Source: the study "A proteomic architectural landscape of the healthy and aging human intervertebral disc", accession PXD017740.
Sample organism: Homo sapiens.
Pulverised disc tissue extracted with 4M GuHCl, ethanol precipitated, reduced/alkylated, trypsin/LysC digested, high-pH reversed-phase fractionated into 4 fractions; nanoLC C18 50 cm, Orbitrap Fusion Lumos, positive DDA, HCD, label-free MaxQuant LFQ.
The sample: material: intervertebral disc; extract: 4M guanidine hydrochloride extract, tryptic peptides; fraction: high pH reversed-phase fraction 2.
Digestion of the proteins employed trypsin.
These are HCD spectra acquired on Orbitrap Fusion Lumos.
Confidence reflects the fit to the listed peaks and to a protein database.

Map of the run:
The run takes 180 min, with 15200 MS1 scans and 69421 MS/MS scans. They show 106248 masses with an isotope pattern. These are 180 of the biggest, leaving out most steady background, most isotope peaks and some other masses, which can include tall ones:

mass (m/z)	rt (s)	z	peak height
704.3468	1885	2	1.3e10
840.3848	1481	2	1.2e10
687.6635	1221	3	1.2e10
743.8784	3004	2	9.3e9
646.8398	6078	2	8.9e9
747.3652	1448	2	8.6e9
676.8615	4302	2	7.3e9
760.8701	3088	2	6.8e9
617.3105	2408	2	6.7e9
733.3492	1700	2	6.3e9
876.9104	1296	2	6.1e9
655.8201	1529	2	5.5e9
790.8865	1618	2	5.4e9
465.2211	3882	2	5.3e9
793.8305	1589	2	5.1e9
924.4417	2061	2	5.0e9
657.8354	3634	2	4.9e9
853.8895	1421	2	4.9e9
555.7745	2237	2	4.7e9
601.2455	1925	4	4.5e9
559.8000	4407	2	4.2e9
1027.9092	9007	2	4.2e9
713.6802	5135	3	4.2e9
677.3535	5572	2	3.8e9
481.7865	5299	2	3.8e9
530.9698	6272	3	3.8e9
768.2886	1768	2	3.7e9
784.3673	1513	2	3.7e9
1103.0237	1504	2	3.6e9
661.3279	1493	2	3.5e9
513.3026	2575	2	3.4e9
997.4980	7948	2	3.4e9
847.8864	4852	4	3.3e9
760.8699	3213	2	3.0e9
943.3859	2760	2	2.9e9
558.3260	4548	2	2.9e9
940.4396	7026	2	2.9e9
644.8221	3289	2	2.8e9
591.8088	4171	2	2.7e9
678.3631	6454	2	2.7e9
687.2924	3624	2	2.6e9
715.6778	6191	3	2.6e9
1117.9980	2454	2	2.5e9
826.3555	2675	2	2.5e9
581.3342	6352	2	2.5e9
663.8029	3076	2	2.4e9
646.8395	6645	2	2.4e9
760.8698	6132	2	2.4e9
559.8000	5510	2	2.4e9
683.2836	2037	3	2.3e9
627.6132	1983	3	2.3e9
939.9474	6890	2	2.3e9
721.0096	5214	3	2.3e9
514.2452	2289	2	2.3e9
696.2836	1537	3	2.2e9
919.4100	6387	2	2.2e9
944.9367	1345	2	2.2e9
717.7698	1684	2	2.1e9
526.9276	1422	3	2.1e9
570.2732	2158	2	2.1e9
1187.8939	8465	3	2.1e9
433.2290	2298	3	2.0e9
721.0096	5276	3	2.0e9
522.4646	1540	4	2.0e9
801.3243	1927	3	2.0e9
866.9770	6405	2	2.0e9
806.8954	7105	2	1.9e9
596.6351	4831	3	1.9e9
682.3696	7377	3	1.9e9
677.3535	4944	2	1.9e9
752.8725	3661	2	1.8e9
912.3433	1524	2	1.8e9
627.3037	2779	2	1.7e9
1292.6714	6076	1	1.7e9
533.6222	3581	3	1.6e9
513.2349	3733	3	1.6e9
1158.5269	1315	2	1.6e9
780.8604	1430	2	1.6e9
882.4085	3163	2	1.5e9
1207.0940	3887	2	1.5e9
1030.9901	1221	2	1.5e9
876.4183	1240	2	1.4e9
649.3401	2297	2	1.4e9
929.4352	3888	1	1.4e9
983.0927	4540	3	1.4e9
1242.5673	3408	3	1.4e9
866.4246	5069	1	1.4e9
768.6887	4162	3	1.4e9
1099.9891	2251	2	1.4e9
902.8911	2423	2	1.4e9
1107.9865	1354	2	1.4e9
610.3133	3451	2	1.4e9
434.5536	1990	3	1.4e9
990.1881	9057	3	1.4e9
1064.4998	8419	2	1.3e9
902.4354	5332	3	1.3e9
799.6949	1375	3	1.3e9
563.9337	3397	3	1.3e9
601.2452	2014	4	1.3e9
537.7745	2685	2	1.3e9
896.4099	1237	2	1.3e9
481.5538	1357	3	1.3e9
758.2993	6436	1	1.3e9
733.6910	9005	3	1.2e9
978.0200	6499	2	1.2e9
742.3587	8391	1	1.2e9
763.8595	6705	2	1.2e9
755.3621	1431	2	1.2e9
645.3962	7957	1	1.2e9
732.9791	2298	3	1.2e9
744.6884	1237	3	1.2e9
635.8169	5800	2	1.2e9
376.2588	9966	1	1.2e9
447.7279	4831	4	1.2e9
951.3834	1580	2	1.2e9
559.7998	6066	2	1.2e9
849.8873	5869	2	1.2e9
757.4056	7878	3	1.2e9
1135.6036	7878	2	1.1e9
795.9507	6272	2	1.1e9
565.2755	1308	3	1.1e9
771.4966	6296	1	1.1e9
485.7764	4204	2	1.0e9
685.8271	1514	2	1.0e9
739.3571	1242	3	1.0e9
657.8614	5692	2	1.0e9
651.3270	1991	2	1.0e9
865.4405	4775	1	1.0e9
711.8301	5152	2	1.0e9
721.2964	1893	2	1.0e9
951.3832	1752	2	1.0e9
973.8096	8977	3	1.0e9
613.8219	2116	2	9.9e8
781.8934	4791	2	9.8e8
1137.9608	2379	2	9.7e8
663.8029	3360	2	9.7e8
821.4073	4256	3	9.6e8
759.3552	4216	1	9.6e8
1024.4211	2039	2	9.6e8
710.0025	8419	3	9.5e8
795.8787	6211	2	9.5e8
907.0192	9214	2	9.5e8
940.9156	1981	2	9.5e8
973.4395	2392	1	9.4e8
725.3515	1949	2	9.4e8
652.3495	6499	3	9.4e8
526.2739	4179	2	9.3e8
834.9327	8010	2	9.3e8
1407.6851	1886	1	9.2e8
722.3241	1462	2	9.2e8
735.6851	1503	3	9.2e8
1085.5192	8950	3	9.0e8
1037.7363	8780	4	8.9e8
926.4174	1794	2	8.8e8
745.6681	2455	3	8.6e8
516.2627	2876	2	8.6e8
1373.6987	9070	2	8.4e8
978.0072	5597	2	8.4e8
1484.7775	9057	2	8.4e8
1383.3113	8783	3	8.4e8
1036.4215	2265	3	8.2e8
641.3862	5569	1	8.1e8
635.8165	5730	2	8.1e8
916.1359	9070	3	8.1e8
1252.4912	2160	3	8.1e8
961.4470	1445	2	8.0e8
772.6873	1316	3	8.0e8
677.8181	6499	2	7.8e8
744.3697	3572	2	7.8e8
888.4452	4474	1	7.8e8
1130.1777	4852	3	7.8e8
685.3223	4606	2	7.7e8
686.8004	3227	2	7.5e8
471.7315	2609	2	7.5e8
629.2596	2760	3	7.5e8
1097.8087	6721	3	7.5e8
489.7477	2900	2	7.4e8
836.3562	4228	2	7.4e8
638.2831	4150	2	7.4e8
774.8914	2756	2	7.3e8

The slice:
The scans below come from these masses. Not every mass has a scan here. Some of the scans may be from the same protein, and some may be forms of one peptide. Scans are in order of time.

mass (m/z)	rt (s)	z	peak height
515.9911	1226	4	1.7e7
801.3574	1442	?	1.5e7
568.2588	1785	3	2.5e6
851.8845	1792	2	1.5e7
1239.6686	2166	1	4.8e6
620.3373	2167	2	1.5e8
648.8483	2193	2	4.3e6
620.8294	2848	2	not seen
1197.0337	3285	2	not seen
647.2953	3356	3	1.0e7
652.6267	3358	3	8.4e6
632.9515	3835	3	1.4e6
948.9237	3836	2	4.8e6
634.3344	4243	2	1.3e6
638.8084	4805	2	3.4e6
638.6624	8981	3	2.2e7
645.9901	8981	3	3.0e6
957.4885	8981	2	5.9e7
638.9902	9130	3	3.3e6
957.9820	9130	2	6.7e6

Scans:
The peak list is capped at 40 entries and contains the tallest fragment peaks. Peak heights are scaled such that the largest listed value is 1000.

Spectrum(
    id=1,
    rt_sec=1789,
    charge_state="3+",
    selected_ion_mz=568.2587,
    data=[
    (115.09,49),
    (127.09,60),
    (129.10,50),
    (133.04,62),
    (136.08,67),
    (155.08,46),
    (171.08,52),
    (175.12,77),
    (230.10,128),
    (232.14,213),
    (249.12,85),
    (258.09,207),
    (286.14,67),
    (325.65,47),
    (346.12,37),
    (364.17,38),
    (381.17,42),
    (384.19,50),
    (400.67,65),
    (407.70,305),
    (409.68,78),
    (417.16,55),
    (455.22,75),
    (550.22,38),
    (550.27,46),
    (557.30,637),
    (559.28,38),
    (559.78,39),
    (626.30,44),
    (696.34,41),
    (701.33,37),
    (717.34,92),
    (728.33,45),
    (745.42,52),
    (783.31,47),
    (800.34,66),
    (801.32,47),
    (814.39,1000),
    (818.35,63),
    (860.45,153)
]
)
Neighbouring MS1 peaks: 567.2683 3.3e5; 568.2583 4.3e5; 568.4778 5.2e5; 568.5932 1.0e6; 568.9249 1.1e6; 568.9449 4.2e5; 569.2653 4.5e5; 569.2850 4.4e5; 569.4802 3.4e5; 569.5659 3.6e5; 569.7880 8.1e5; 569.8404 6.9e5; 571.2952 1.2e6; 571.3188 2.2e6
Sequence: [Carbamyl]-ETKAC[Carbamidomethyl]QGAPC[Carbamidomethyl]PIDGR
Chance of being right: 0.70
Could also be: ETK[Carbamyl]AC[Carbamidomethyl]QGAPC[Carbamidomethyl]PIDGR, 0.15
The site of the modification is ambiguous.
Protein: Thrombospondin-2 (THBS2, P35442)
Matched peaks (best match):
- Imm-C(cam), 133.04
- y1, 175.12
- internal PC[Carbamidomethyl]-28, 230.10
- y2, 232.14
- internal PC[Carbamidomethyl], 258.09
- internal IDG, 286.14
- internal C[Carbamidomethyl]QG, 346.12
- b6^2, 381.17
- b3-18, 384.19
- b7-18^2, 400.67
- y7^2, 407.70
- b7^2, 409.68
- internal AC[Carbamidomethyl]QG, 417.16
- b4-18, 455.22
- y5, 557.30
- y6, 717.34
- b7-18, 800.34
- b7-17, 801.32
- y7, 814.39
- b7, 818.35

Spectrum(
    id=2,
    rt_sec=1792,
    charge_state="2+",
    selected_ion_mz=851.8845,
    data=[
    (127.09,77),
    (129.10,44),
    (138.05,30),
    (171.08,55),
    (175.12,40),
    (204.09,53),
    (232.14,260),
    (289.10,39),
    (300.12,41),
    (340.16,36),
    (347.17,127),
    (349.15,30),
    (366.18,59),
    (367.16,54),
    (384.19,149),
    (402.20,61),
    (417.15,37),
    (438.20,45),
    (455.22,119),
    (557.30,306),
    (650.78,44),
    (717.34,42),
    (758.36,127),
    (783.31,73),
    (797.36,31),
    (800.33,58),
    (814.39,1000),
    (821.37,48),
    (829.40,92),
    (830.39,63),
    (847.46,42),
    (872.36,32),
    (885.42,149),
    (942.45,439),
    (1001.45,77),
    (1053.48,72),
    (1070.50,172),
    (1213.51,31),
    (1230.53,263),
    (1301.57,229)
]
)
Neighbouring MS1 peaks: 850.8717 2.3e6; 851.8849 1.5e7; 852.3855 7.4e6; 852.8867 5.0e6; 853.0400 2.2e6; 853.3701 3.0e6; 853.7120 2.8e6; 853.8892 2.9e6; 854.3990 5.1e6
Sequence: ETK[Carbamyl]AC[Carbamidomethyl]QGAPC[Carbamidomethyl]PIDGR
Chance of being right: 0.85
Protein: Thrombospondin-2 (THBS2, P35442)
Matched peaks:
- y1, 175.12
- y2, 232.14
- internal C[Carbamidomethyl]Q, 289.10
- y3, 347.17
- b3-18, 384.19
- b3, 402.20
- internal AC[Carbamidomethyl]QG, 417.15
- b4-18, 455.22
- y5, 557.30
- y6, 717.34
- y7-17, 797.36
- b7-18, 800.33
- y7, 814.39
- b8-17, 872.36
- y8, 885.42
- y9, 942.45
- y10-17, 1053.48
- y10, 1070.50
- y11-17, 1213.51
- y11, 1230.53
- y12, 1301.57

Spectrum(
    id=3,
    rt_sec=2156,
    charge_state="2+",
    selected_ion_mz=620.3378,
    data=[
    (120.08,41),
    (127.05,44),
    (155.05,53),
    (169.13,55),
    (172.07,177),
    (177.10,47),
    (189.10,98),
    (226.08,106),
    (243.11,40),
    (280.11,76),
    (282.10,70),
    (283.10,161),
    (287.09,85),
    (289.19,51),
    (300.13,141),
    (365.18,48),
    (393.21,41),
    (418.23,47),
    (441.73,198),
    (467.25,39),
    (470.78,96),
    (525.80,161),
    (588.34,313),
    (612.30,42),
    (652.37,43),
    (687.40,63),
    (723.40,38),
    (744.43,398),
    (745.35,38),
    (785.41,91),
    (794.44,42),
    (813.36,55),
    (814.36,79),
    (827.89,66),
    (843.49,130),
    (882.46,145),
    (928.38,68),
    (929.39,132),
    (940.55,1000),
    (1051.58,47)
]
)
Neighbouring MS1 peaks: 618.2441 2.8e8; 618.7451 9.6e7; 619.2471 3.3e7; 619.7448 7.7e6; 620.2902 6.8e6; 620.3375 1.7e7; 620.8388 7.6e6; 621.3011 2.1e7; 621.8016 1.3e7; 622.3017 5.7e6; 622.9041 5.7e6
Sequence: GNQPVGVGLEAAK
Chance of being right: 0.99
Protein: Thrombospondin-2 (THBS2, P35442)
Matched peaks:
- b2-17, 155.05
- b2, 172.07
- internal NQ, 243.11
- b3-17, 283.10
- y3, 289.19
- b3, 300.13
- y4, 418.23
- y10^2, 470.78
- y11-18^2, 525.80
- y6, 588.34
- y7, 687.40
- y8, 744.43
- y9, 843.49
- y10, 940.55
- y11-17, 1051.58

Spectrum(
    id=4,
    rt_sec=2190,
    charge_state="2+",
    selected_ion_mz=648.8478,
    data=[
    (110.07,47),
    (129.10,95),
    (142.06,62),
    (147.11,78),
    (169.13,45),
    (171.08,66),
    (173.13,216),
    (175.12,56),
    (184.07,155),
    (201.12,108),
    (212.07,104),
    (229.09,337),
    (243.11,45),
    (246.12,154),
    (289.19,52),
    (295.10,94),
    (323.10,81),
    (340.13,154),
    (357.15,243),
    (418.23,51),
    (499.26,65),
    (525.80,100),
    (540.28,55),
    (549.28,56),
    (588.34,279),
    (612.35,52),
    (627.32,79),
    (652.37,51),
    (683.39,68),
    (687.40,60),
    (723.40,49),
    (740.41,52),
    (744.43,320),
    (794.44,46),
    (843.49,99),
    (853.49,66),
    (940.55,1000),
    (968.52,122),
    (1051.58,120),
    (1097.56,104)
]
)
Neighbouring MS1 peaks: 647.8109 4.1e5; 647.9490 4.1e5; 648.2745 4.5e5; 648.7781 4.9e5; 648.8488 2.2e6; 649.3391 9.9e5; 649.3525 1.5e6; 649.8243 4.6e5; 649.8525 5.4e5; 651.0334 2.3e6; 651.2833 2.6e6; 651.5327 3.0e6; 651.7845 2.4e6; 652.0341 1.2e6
Against scan 3, the neutral mass is about 57.02 Da heavier. Recurring here: that scan's y3, y4, y6, y7, y8, y9 and y10. Moved by the same mass: scan 3's b2 to 229.09, b3 to 357.15.
Sequence: [Carbamidomethyl]-GNQPVGVGLEAAK
Chance of being right: 0.65
Protein: Thrombospondin-2 (THBS2, P35442), if the peptide is right
Matched peaks:
- y1-18, 129.10
- y1, 147.11
- y2-17, 201.12
- b2-17, 212.07
- b2, 229.09
- internal NQ, 243.11
- y3, 289.19
- b3-17, 340.13
- b3, 357.15
- y4, 418.23
- y11-18^2, 525.80
- y6, 588.34
- y7, 687.40
- y8, 744.43
- y9, 843.49
- y10, 940.55
- y11-17, 1051.58

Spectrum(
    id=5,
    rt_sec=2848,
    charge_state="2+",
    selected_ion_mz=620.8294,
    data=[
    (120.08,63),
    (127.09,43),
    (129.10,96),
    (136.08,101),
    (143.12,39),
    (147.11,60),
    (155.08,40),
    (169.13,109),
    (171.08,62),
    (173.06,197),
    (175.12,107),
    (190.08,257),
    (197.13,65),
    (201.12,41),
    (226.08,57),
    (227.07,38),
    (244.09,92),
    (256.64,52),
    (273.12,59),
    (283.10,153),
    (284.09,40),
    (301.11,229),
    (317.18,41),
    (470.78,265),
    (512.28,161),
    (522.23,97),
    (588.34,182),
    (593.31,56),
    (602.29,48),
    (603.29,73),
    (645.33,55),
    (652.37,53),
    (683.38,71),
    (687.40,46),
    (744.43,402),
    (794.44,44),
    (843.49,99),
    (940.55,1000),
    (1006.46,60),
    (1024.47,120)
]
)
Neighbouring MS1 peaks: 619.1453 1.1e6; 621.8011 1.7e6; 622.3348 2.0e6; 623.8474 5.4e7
Relative to scan 3, the neutral mass is about 0.98 Da heavier. The peaks in common include scan 3's y6, y7, y8, y9, y10 and y10^2. Shifted by that mass: scan 3's b2 to 173.06, b3 to 301.11.
Sequence: GN[Deamidated]QPVGVGLEAAK
Chance of being right: 0.95
Protein: Thrombospondin-2 (THBS2, P35442)
Matched peaks:
- y1-18, 129.10
- y1, 147.11
- internal PV-28, 169.13
- b2, 173.06
- internal PV, 197.13
- y2-17, 201.12
- internal N[Deamidated]Q, 244.09
- a3, 273.12
- b3-18, 283.10
- b3-17, 284.09
- b3, 301.11
- y10^2, 470.78
- y6, 588.34
- y7, 687.40
- y8, 744.43
- y9, 843.49
- y10, 940.55

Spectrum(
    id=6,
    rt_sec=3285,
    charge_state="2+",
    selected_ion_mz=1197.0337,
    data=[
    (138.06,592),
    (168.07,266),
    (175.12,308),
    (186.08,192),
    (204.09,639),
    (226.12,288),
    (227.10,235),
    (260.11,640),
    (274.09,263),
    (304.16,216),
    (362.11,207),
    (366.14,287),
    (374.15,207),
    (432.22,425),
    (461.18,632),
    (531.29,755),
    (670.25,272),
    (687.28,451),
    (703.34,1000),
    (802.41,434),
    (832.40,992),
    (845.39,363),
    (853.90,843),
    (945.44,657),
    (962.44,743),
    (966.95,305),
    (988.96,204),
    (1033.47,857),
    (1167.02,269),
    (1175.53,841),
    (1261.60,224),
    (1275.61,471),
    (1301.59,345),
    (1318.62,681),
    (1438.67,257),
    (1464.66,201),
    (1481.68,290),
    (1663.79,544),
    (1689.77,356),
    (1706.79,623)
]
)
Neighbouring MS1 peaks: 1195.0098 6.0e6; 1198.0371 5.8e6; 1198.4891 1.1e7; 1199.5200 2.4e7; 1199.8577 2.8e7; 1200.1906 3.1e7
Sequence: VC[Carbamidomethyl]NSPEPQYGGK[Carbamyl]AC[Carbamidomethyl]VGDVQER
Chance of being right: 0.90
Protein: Thrombospondin-2 (THBS2, P35442)
Matched peaks:
- y1, 175.12
- internal PQ, 226.12
- internal PE, 227.10
- b2, 260.11
- y2, 304.16
- internal C[Carbamidomethyl]NS, 362.11
- b3, 374.15
- y3, 432.22
- b4, 461.18
- y4, 531.29
- b6-17, 670.25
- b6, 687.28
- y6, 703.34
- y7, 802.41
- y15-17^2, 845.39
- y15^2, 853.90
- y8, 962.44
- y17^2, 966.95
- y9, 1033.47
- y11, 1261.60
- y12-17, 1301.59
- y12, 1318.62
- y13-17, 1464.66
- y13, 1481.68
- y15-17, 1689.77
- y15, 1706.79

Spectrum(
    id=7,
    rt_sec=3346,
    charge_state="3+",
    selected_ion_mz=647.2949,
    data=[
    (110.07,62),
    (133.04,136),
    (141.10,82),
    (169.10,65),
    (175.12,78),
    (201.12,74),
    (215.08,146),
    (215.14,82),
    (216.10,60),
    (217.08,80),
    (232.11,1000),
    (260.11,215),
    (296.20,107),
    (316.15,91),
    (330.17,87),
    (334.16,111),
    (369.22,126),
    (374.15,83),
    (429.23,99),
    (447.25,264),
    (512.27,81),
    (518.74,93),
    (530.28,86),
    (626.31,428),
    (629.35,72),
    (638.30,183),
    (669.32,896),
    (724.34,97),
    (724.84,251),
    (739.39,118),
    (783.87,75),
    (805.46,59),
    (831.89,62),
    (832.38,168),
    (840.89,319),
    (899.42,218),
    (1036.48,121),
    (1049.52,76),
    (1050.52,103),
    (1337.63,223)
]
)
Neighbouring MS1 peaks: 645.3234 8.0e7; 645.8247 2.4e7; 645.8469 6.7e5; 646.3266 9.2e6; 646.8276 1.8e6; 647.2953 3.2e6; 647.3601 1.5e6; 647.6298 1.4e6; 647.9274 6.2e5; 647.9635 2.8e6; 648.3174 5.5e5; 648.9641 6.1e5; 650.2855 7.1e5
Sequence: C[Carbamidomethyl]VNTQPGFHC[Carbamidomethyl]LPC[Carbamidomethyl]PPR
Chance of being right: 0.99
Protein: Thrombospondin-2 (THBS2, P35442)
Matched peaks:
- Imm-H, 110.07
- a1, 133.04
- y1, 175.12
- internal NT, 216.10
- a2, 232.11
- b2, 260.11
- y3, 369.22
- b3, 374.15
- y8^2, 518.74
- y5, 626.31
- y11^2, 669.32
- y12-17^2, 724.84
- y6, 739.39
- y13^2, 783.87
- y14-18^2, 831.89
- y14-17^2, 832.38
- y14^2, 840.89
- y7, 899.42
- y8, 1036.48
- y11, 1337.63

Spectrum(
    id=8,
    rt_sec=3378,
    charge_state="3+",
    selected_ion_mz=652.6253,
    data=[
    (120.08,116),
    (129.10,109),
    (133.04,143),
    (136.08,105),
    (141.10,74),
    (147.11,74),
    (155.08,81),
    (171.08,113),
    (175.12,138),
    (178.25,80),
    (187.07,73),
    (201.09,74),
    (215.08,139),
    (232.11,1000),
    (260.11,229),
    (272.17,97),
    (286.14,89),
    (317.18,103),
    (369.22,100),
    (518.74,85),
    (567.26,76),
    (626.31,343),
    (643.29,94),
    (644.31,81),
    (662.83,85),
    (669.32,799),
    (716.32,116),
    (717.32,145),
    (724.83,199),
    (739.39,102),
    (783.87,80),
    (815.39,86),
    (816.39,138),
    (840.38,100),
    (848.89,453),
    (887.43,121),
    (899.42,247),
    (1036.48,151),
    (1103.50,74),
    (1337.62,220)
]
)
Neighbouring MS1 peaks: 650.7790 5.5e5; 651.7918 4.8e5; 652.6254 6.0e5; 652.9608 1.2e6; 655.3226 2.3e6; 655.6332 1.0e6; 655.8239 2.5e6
Sequence: not identified

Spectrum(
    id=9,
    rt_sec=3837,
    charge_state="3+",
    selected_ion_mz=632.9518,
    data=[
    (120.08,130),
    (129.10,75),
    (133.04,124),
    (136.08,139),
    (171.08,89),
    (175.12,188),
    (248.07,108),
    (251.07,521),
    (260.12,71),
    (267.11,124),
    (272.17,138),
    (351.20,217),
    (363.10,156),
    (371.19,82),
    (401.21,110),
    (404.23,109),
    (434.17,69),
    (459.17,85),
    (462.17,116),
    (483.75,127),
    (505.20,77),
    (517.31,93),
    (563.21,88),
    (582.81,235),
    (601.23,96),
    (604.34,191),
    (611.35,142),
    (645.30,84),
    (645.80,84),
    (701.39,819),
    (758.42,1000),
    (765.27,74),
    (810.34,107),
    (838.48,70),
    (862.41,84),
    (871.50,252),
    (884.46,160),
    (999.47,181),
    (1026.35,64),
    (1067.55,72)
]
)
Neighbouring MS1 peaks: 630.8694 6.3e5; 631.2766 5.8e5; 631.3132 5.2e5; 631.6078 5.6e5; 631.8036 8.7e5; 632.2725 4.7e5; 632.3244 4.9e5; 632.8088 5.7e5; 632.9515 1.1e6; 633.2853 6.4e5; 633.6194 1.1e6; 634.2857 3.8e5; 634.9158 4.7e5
Sequence: SC[Carbamidomethyl]DVTSN[Deamidated]TC[Carbamidomethyl]LGPSIQTR
Chance of being right: 0.98
Protein: Thrombospondin-2 (THBS2, P35442)
Matched peaks:
- Imm-C(cam), 133.04
- y1, 175.12
- b2, 248.07
- y6^2, 351.20
- b3, 363.10
- y3, 404.23
- a4, 434.17
- b4, 462.17
- y4, 517.31
- b5, 563.21
- y5, 604.34
- y6, 701.39
- y7, 758.42
- b7, 765.27
- y8, 871.50
- b9, 1026.35

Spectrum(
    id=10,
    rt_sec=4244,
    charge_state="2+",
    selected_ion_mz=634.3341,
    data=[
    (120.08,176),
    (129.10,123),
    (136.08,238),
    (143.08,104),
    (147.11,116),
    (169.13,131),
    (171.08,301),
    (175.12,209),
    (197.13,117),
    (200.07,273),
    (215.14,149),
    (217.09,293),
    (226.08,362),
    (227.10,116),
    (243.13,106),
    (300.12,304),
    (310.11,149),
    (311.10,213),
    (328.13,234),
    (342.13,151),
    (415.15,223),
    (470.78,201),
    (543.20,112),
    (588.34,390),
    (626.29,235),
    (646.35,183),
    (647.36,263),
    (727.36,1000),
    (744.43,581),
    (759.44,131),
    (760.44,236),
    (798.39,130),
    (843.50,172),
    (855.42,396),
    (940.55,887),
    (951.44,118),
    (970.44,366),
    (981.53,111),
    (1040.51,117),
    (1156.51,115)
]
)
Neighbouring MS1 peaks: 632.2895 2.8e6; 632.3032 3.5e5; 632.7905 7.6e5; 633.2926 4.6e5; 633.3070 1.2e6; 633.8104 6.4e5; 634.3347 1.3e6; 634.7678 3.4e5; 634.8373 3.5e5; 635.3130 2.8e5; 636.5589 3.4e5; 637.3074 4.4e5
Sequence: [Formyl]-GNQPVGVGLEAAK
Chance of being right: 0.45
Protein: Thrombospondin-2 (THBS2, P35442), if the peptide is right
Matched peaks:
- y1-18, 129.10
- y1, 147.11
- b2, 200.07
- b3-18, 310.11
- b3-17, 311.10
- b3, 328.13
- y10^2, 470.78
- y6, 588.34
- y8, 744.43
- y9, 843.50
- y10, 940.55

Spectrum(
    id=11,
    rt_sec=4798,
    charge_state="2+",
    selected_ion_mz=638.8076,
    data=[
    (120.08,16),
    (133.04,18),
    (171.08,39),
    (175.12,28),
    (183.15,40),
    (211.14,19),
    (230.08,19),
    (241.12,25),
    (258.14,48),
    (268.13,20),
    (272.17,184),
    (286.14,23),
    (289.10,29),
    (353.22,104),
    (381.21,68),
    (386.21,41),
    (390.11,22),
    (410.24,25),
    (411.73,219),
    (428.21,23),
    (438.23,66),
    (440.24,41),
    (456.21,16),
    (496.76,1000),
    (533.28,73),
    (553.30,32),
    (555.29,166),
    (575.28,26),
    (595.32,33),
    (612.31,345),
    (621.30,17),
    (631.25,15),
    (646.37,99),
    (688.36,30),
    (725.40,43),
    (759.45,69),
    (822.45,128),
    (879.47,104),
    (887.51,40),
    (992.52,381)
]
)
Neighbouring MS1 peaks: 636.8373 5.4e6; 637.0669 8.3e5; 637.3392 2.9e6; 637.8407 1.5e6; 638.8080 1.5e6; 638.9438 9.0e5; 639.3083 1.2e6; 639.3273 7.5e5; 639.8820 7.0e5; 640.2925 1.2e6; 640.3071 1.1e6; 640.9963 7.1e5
Sequence: DNC[Carbamidomethyl]QLLFNPR
Chance of being right: 0.99
Protein: Thrombospondin-2 (THBS2, P35442)
Matched peaks:
- Imm-F, 120.08
- Imm-C(cam), 133.04
- y1, 175.12
- b2, 230.08
- y2, 272.17
- y3, 386.21
- b3, 390.11
- y4, 533.28
- b5, 631.25
- y5, 646.37
- y6, 759.45
- y7, 887.51

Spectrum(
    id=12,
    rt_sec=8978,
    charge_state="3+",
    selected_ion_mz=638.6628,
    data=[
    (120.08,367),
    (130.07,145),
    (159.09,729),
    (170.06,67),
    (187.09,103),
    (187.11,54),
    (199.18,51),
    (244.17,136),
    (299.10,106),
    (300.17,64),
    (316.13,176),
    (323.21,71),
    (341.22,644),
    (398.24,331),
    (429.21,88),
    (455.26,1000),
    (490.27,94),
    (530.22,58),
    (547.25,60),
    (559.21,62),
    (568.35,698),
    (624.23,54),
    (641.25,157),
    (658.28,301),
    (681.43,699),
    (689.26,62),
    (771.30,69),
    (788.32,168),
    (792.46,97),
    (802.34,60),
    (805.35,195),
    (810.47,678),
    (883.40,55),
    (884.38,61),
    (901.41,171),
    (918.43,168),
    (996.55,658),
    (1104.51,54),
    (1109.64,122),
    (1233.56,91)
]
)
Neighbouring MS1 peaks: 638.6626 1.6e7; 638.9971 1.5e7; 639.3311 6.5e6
Sequence: VSNDNQFLWELIGGPPK
Chance of being right: 0.99
Protein: Thrombospondin-2 (THBS2, P35442)
Matched peaks:
- Imm-F, 120.08
- Imm-W, 159.09
- b2, 187.11
- y2, 244.17
- internal LW, 300.17
- internal WE, 316.13
- y3-18, 323.21
- y3, 341.22
- y4, 398.24
- internal LWE, 429.21
- y5, 455.26
- y9-17^2, 490.27
- b5, 530.22
- y6, 568.35
- b6-17, 641.25
- b6, 658.28
- y7, 681.43
- b7-17, 788.32
- y8-18, 792.46
- b7, 805.35
- y8, 810.47
- b8-17, 901.41
- b8, 918.43
- y9, 996.55
- b9, 1104.51
- y10, 1109.64
- b10, 1233.56

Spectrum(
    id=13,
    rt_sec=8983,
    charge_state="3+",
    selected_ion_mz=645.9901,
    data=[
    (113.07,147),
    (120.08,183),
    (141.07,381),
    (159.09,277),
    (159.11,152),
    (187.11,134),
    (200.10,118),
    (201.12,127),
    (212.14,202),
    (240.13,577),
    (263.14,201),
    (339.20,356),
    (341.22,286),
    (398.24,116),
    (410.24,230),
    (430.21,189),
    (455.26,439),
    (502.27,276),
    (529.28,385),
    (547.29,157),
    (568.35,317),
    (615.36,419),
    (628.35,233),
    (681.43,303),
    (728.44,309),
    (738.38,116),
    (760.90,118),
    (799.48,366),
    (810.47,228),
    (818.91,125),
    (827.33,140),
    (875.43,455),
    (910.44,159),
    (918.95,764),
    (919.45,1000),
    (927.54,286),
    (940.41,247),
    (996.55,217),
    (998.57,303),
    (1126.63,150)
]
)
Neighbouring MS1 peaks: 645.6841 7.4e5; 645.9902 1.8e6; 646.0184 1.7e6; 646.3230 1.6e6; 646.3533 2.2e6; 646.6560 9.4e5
Against scan 12, this peptide measures about 21.98 Da heavier. Recurring here: scan 12's b2, y3, y4, y5, y6, y7, y8 and y9. Shifted by that mass: that scan's b7 to 827.33, b8 to 940.41.
Sequence: VSNDNQFLWELIGGPPK, carrying a sodium ion in place of a proton (+21.982 Da) at an undetermined site
Chance of being right: 0.90
Protein: Thrombospondin-2 (THBS2, P35442)
Matched peaks:
- Imm-F, 120.08
- Imm-W, 159.09
- a2, 159.11
- b2, 187.11
- y3, 341.22
- y4, 398.24
- y5, 455.26
- y6, 568.35
- y7, 681.43
- y8, 810.47
- b7, 827.33
- y15^2, 875.43
- y16-17^2, 910.44
- y16^2, 918.95
- y16^2 iso1, 919.45
- b8, 940.41
- y9, 996.55

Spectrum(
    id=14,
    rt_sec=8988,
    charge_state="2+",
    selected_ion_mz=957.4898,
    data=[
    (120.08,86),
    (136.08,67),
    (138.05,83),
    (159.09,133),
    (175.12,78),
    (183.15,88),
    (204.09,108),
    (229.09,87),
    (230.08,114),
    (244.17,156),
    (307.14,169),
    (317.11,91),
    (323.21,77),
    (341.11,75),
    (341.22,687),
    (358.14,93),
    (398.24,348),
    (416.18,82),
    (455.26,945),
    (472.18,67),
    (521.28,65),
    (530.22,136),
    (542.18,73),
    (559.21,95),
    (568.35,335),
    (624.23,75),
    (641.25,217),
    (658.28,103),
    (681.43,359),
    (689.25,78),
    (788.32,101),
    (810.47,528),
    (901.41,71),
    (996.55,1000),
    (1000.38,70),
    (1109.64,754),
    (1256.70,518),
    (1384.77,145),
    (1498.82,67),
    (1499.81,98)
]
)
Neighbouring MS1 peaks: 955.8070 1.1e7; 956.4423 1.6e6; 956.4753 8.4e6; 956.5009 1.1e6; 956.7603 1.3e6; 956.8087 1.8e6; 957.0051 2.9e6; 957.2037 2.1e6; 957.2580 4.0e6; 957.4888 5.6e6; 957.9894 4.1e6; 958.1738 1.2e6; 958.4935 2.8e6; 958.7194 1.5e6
Same neutral mass as scan 12, in a different charge state and at about the same time. Shared peaks include scan 12's y3, y4, y5, y6, y7, y8, y9 and y10.
Sequence: VSNDNQFLWELIGGPPK
Chance of being right: 0.99
Protein: Thrombospondin-2 (THBS2, P35442)
Matched peaks:
- Imm-F, 120.08
- Imm-W, 159.09
- internal ND, 230.08
- y2, 244.17
- internal SND, 317.11
- y3-18, 323.21
- y3, 341.22
- internal DNQ, 358.14
- y4, 398.24
- b4, 416.18
- y5, 455.26
- internal NDNQ, 472.18
- b5, 530.22
- y6, 568.35
- b6-17, 641.25
- b6, 658.28
- y7, 681.43
- b7-17, 788.32
- y8, 810.47
- b8-17, 901.41
- y9, 996.55
- y10, 1109.64
- y11, 1256.70
- y12, 1384.77
- y13, 1498.82
- y13 iso1, 1499.81

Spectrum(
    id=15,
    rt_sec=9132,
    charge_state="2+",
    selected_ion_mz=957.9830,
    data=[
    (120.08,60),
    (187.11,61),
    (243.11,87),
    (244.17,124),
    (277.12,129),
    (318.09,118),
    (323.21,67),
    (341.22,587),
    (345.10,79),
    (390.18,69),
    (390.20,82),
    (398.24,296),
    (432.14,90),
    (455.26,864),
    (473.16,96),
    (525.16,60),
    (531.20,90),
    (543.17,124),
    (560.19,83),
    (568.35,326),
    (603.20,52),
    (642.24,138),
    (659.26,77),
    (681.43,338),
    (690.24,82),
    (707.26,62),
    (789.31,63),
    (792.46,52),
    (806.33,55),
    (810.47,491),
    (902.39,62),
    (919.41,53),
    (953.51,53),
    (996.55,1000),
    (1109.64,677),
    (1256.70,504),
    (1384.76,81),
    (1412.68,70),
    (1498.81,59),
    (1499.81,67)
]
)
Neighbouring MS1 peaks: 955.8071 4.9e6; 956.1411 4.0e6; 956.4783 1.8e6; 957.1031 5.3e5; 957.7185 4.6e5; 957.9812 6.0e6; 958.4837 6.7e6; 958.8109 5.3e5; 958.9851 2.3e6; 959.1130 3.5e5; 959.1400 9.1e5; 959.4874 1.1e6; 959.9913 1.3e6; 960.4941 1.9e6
Against scan 12, this peptide measures about 0.98 Da heavier. The peaks in common include that scan's y3, y4, y5, y6, y7, y8, y9 and y10. Moved by the same mass: scan 12's b5 to 531.20, b6 to 659.26, b7 to 806.33, b8 to 919.41.
Sequence: VSN[Deamidated]DNQFLWELIGGPPK
Chance of being right: 0.85
Could also be: VSNDN[Deamidated]QFLWELIGGPPK, 0.10
The site of the modification is ambiguous.
Protein: Thrombospondin-2 (THBS2, P35442)
Matched peaks (best match):
- Imm-F, 120.08
- b2, 187.11
- internal NQ, 243.11
- y2, 244.17
- internal SN[Deamidated]D, 318.09
- y3-18, 323.21
- y3, 341.22
- internal N[Deamidated]DN, 345.10
- internal NQF, 390.18
- y4, 398.24
- internal SN[Deamidated]DN, 432.14
- y5, 455.26
- internal N[Deamidated]DNQ, 473.16
- b5, 531.20
- y6, 568.35
- b6-17, 642.24
- b6, 659.26
- y7, 681.43
- b7-17, 789.31
- y8-18, 792.46
- b7, 806.33
- y8, 810.47
- b8-17, 902.39
- b8, 919.41
- y9, 996.55
- y10, 1109.64
- y11, 1256.70
- y12, 1384.76
- y13, 1498.81
- y13 iso1, 1499.81

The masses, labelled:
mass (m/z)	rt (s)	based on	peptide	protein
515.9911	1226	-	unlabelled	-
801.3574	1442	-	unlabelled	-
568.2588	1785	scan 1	[Carbamyl]-ETKAC[Carbamidomethyl]QGAPC[Carbamidomethyl]PIDGR (site uncertain)	THBS2
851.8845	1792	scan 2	ETK[Carbamyl]AC[Carbamidomethyl]QGAPC[Carbamidomethyl]PIDGR	THBS2
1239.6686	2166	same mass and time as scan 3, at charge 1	GNQPVGVGLEAAK	THBS2
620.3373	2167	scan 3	GNQPVGVGLEAAK	THBS2
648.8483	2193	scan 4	[Carbamidomethyl]-GNQPVGVGLEAAK (uncertain)	THBS2, if the peptide is right
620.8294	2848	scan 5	GN[Deamidated]QPVGVGLEAAK	THBS2
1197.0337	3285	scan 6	VC[Carbamidomethyl]NSPEPQYGGK[Carbamyl]AC[Carbamidomethyl]VGDVQER	THBS2
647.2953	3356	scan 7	C[Carbamidomethyl]VNTQPGFHC[Carbamidomethyl]LPC[Carbamidomethyl]PPR	THBS2
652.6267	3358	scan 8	unlabelled	-
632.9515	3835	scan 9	SC[Carbamidomethyl]DVTSN[Deamidated]TC[Carbamidomethyl]LGPSIQTR	THBS2
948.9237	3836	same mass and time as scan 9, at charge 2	SC[Carbamidomethyl]DVTSN[Deamidated]TC[Carbamidomethyl]LGPSIQTR	THBS2
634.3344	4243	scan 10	[Formyl]-GNQPVGVGLEAAK (only a guess)	THBS2, if the peptide is right
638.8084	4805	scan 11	DNC[Carbamidomethyl]QLLFNPR	THBS2
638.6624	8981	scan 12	VSNDNQFLWELIGGPPK	THBS2
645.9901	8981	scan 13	VSNDNQFLWELIGGPPK and a sodium ion in place of a proton (+21.982 Da), position not fixed by the fragments	THBS2
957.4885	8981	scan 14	VSNDNQFLWELIGGPPK	THBS2
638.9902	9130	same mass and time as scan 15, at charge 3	VSN[Deamidated]DNQFLWELIGGPPK (site uncertain)	THBS2
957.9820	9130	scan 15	VSN[Deamidated]DNQFLWELIGGPPK (site uncertain)	THBS2

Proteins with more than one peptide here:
- Scans 1, 2, 3, 5, 6, 7, 9, 11, 12, 13, 14 and 15: 7 peptides of Thrombospondin-2 (THBS2, P35442). These scans cover residues 297-313, 407-423, 482-496, 520-540, 610-625, 628-640 and 754-763 of its 1172 residues. Scans 4 and 10 may belong here too.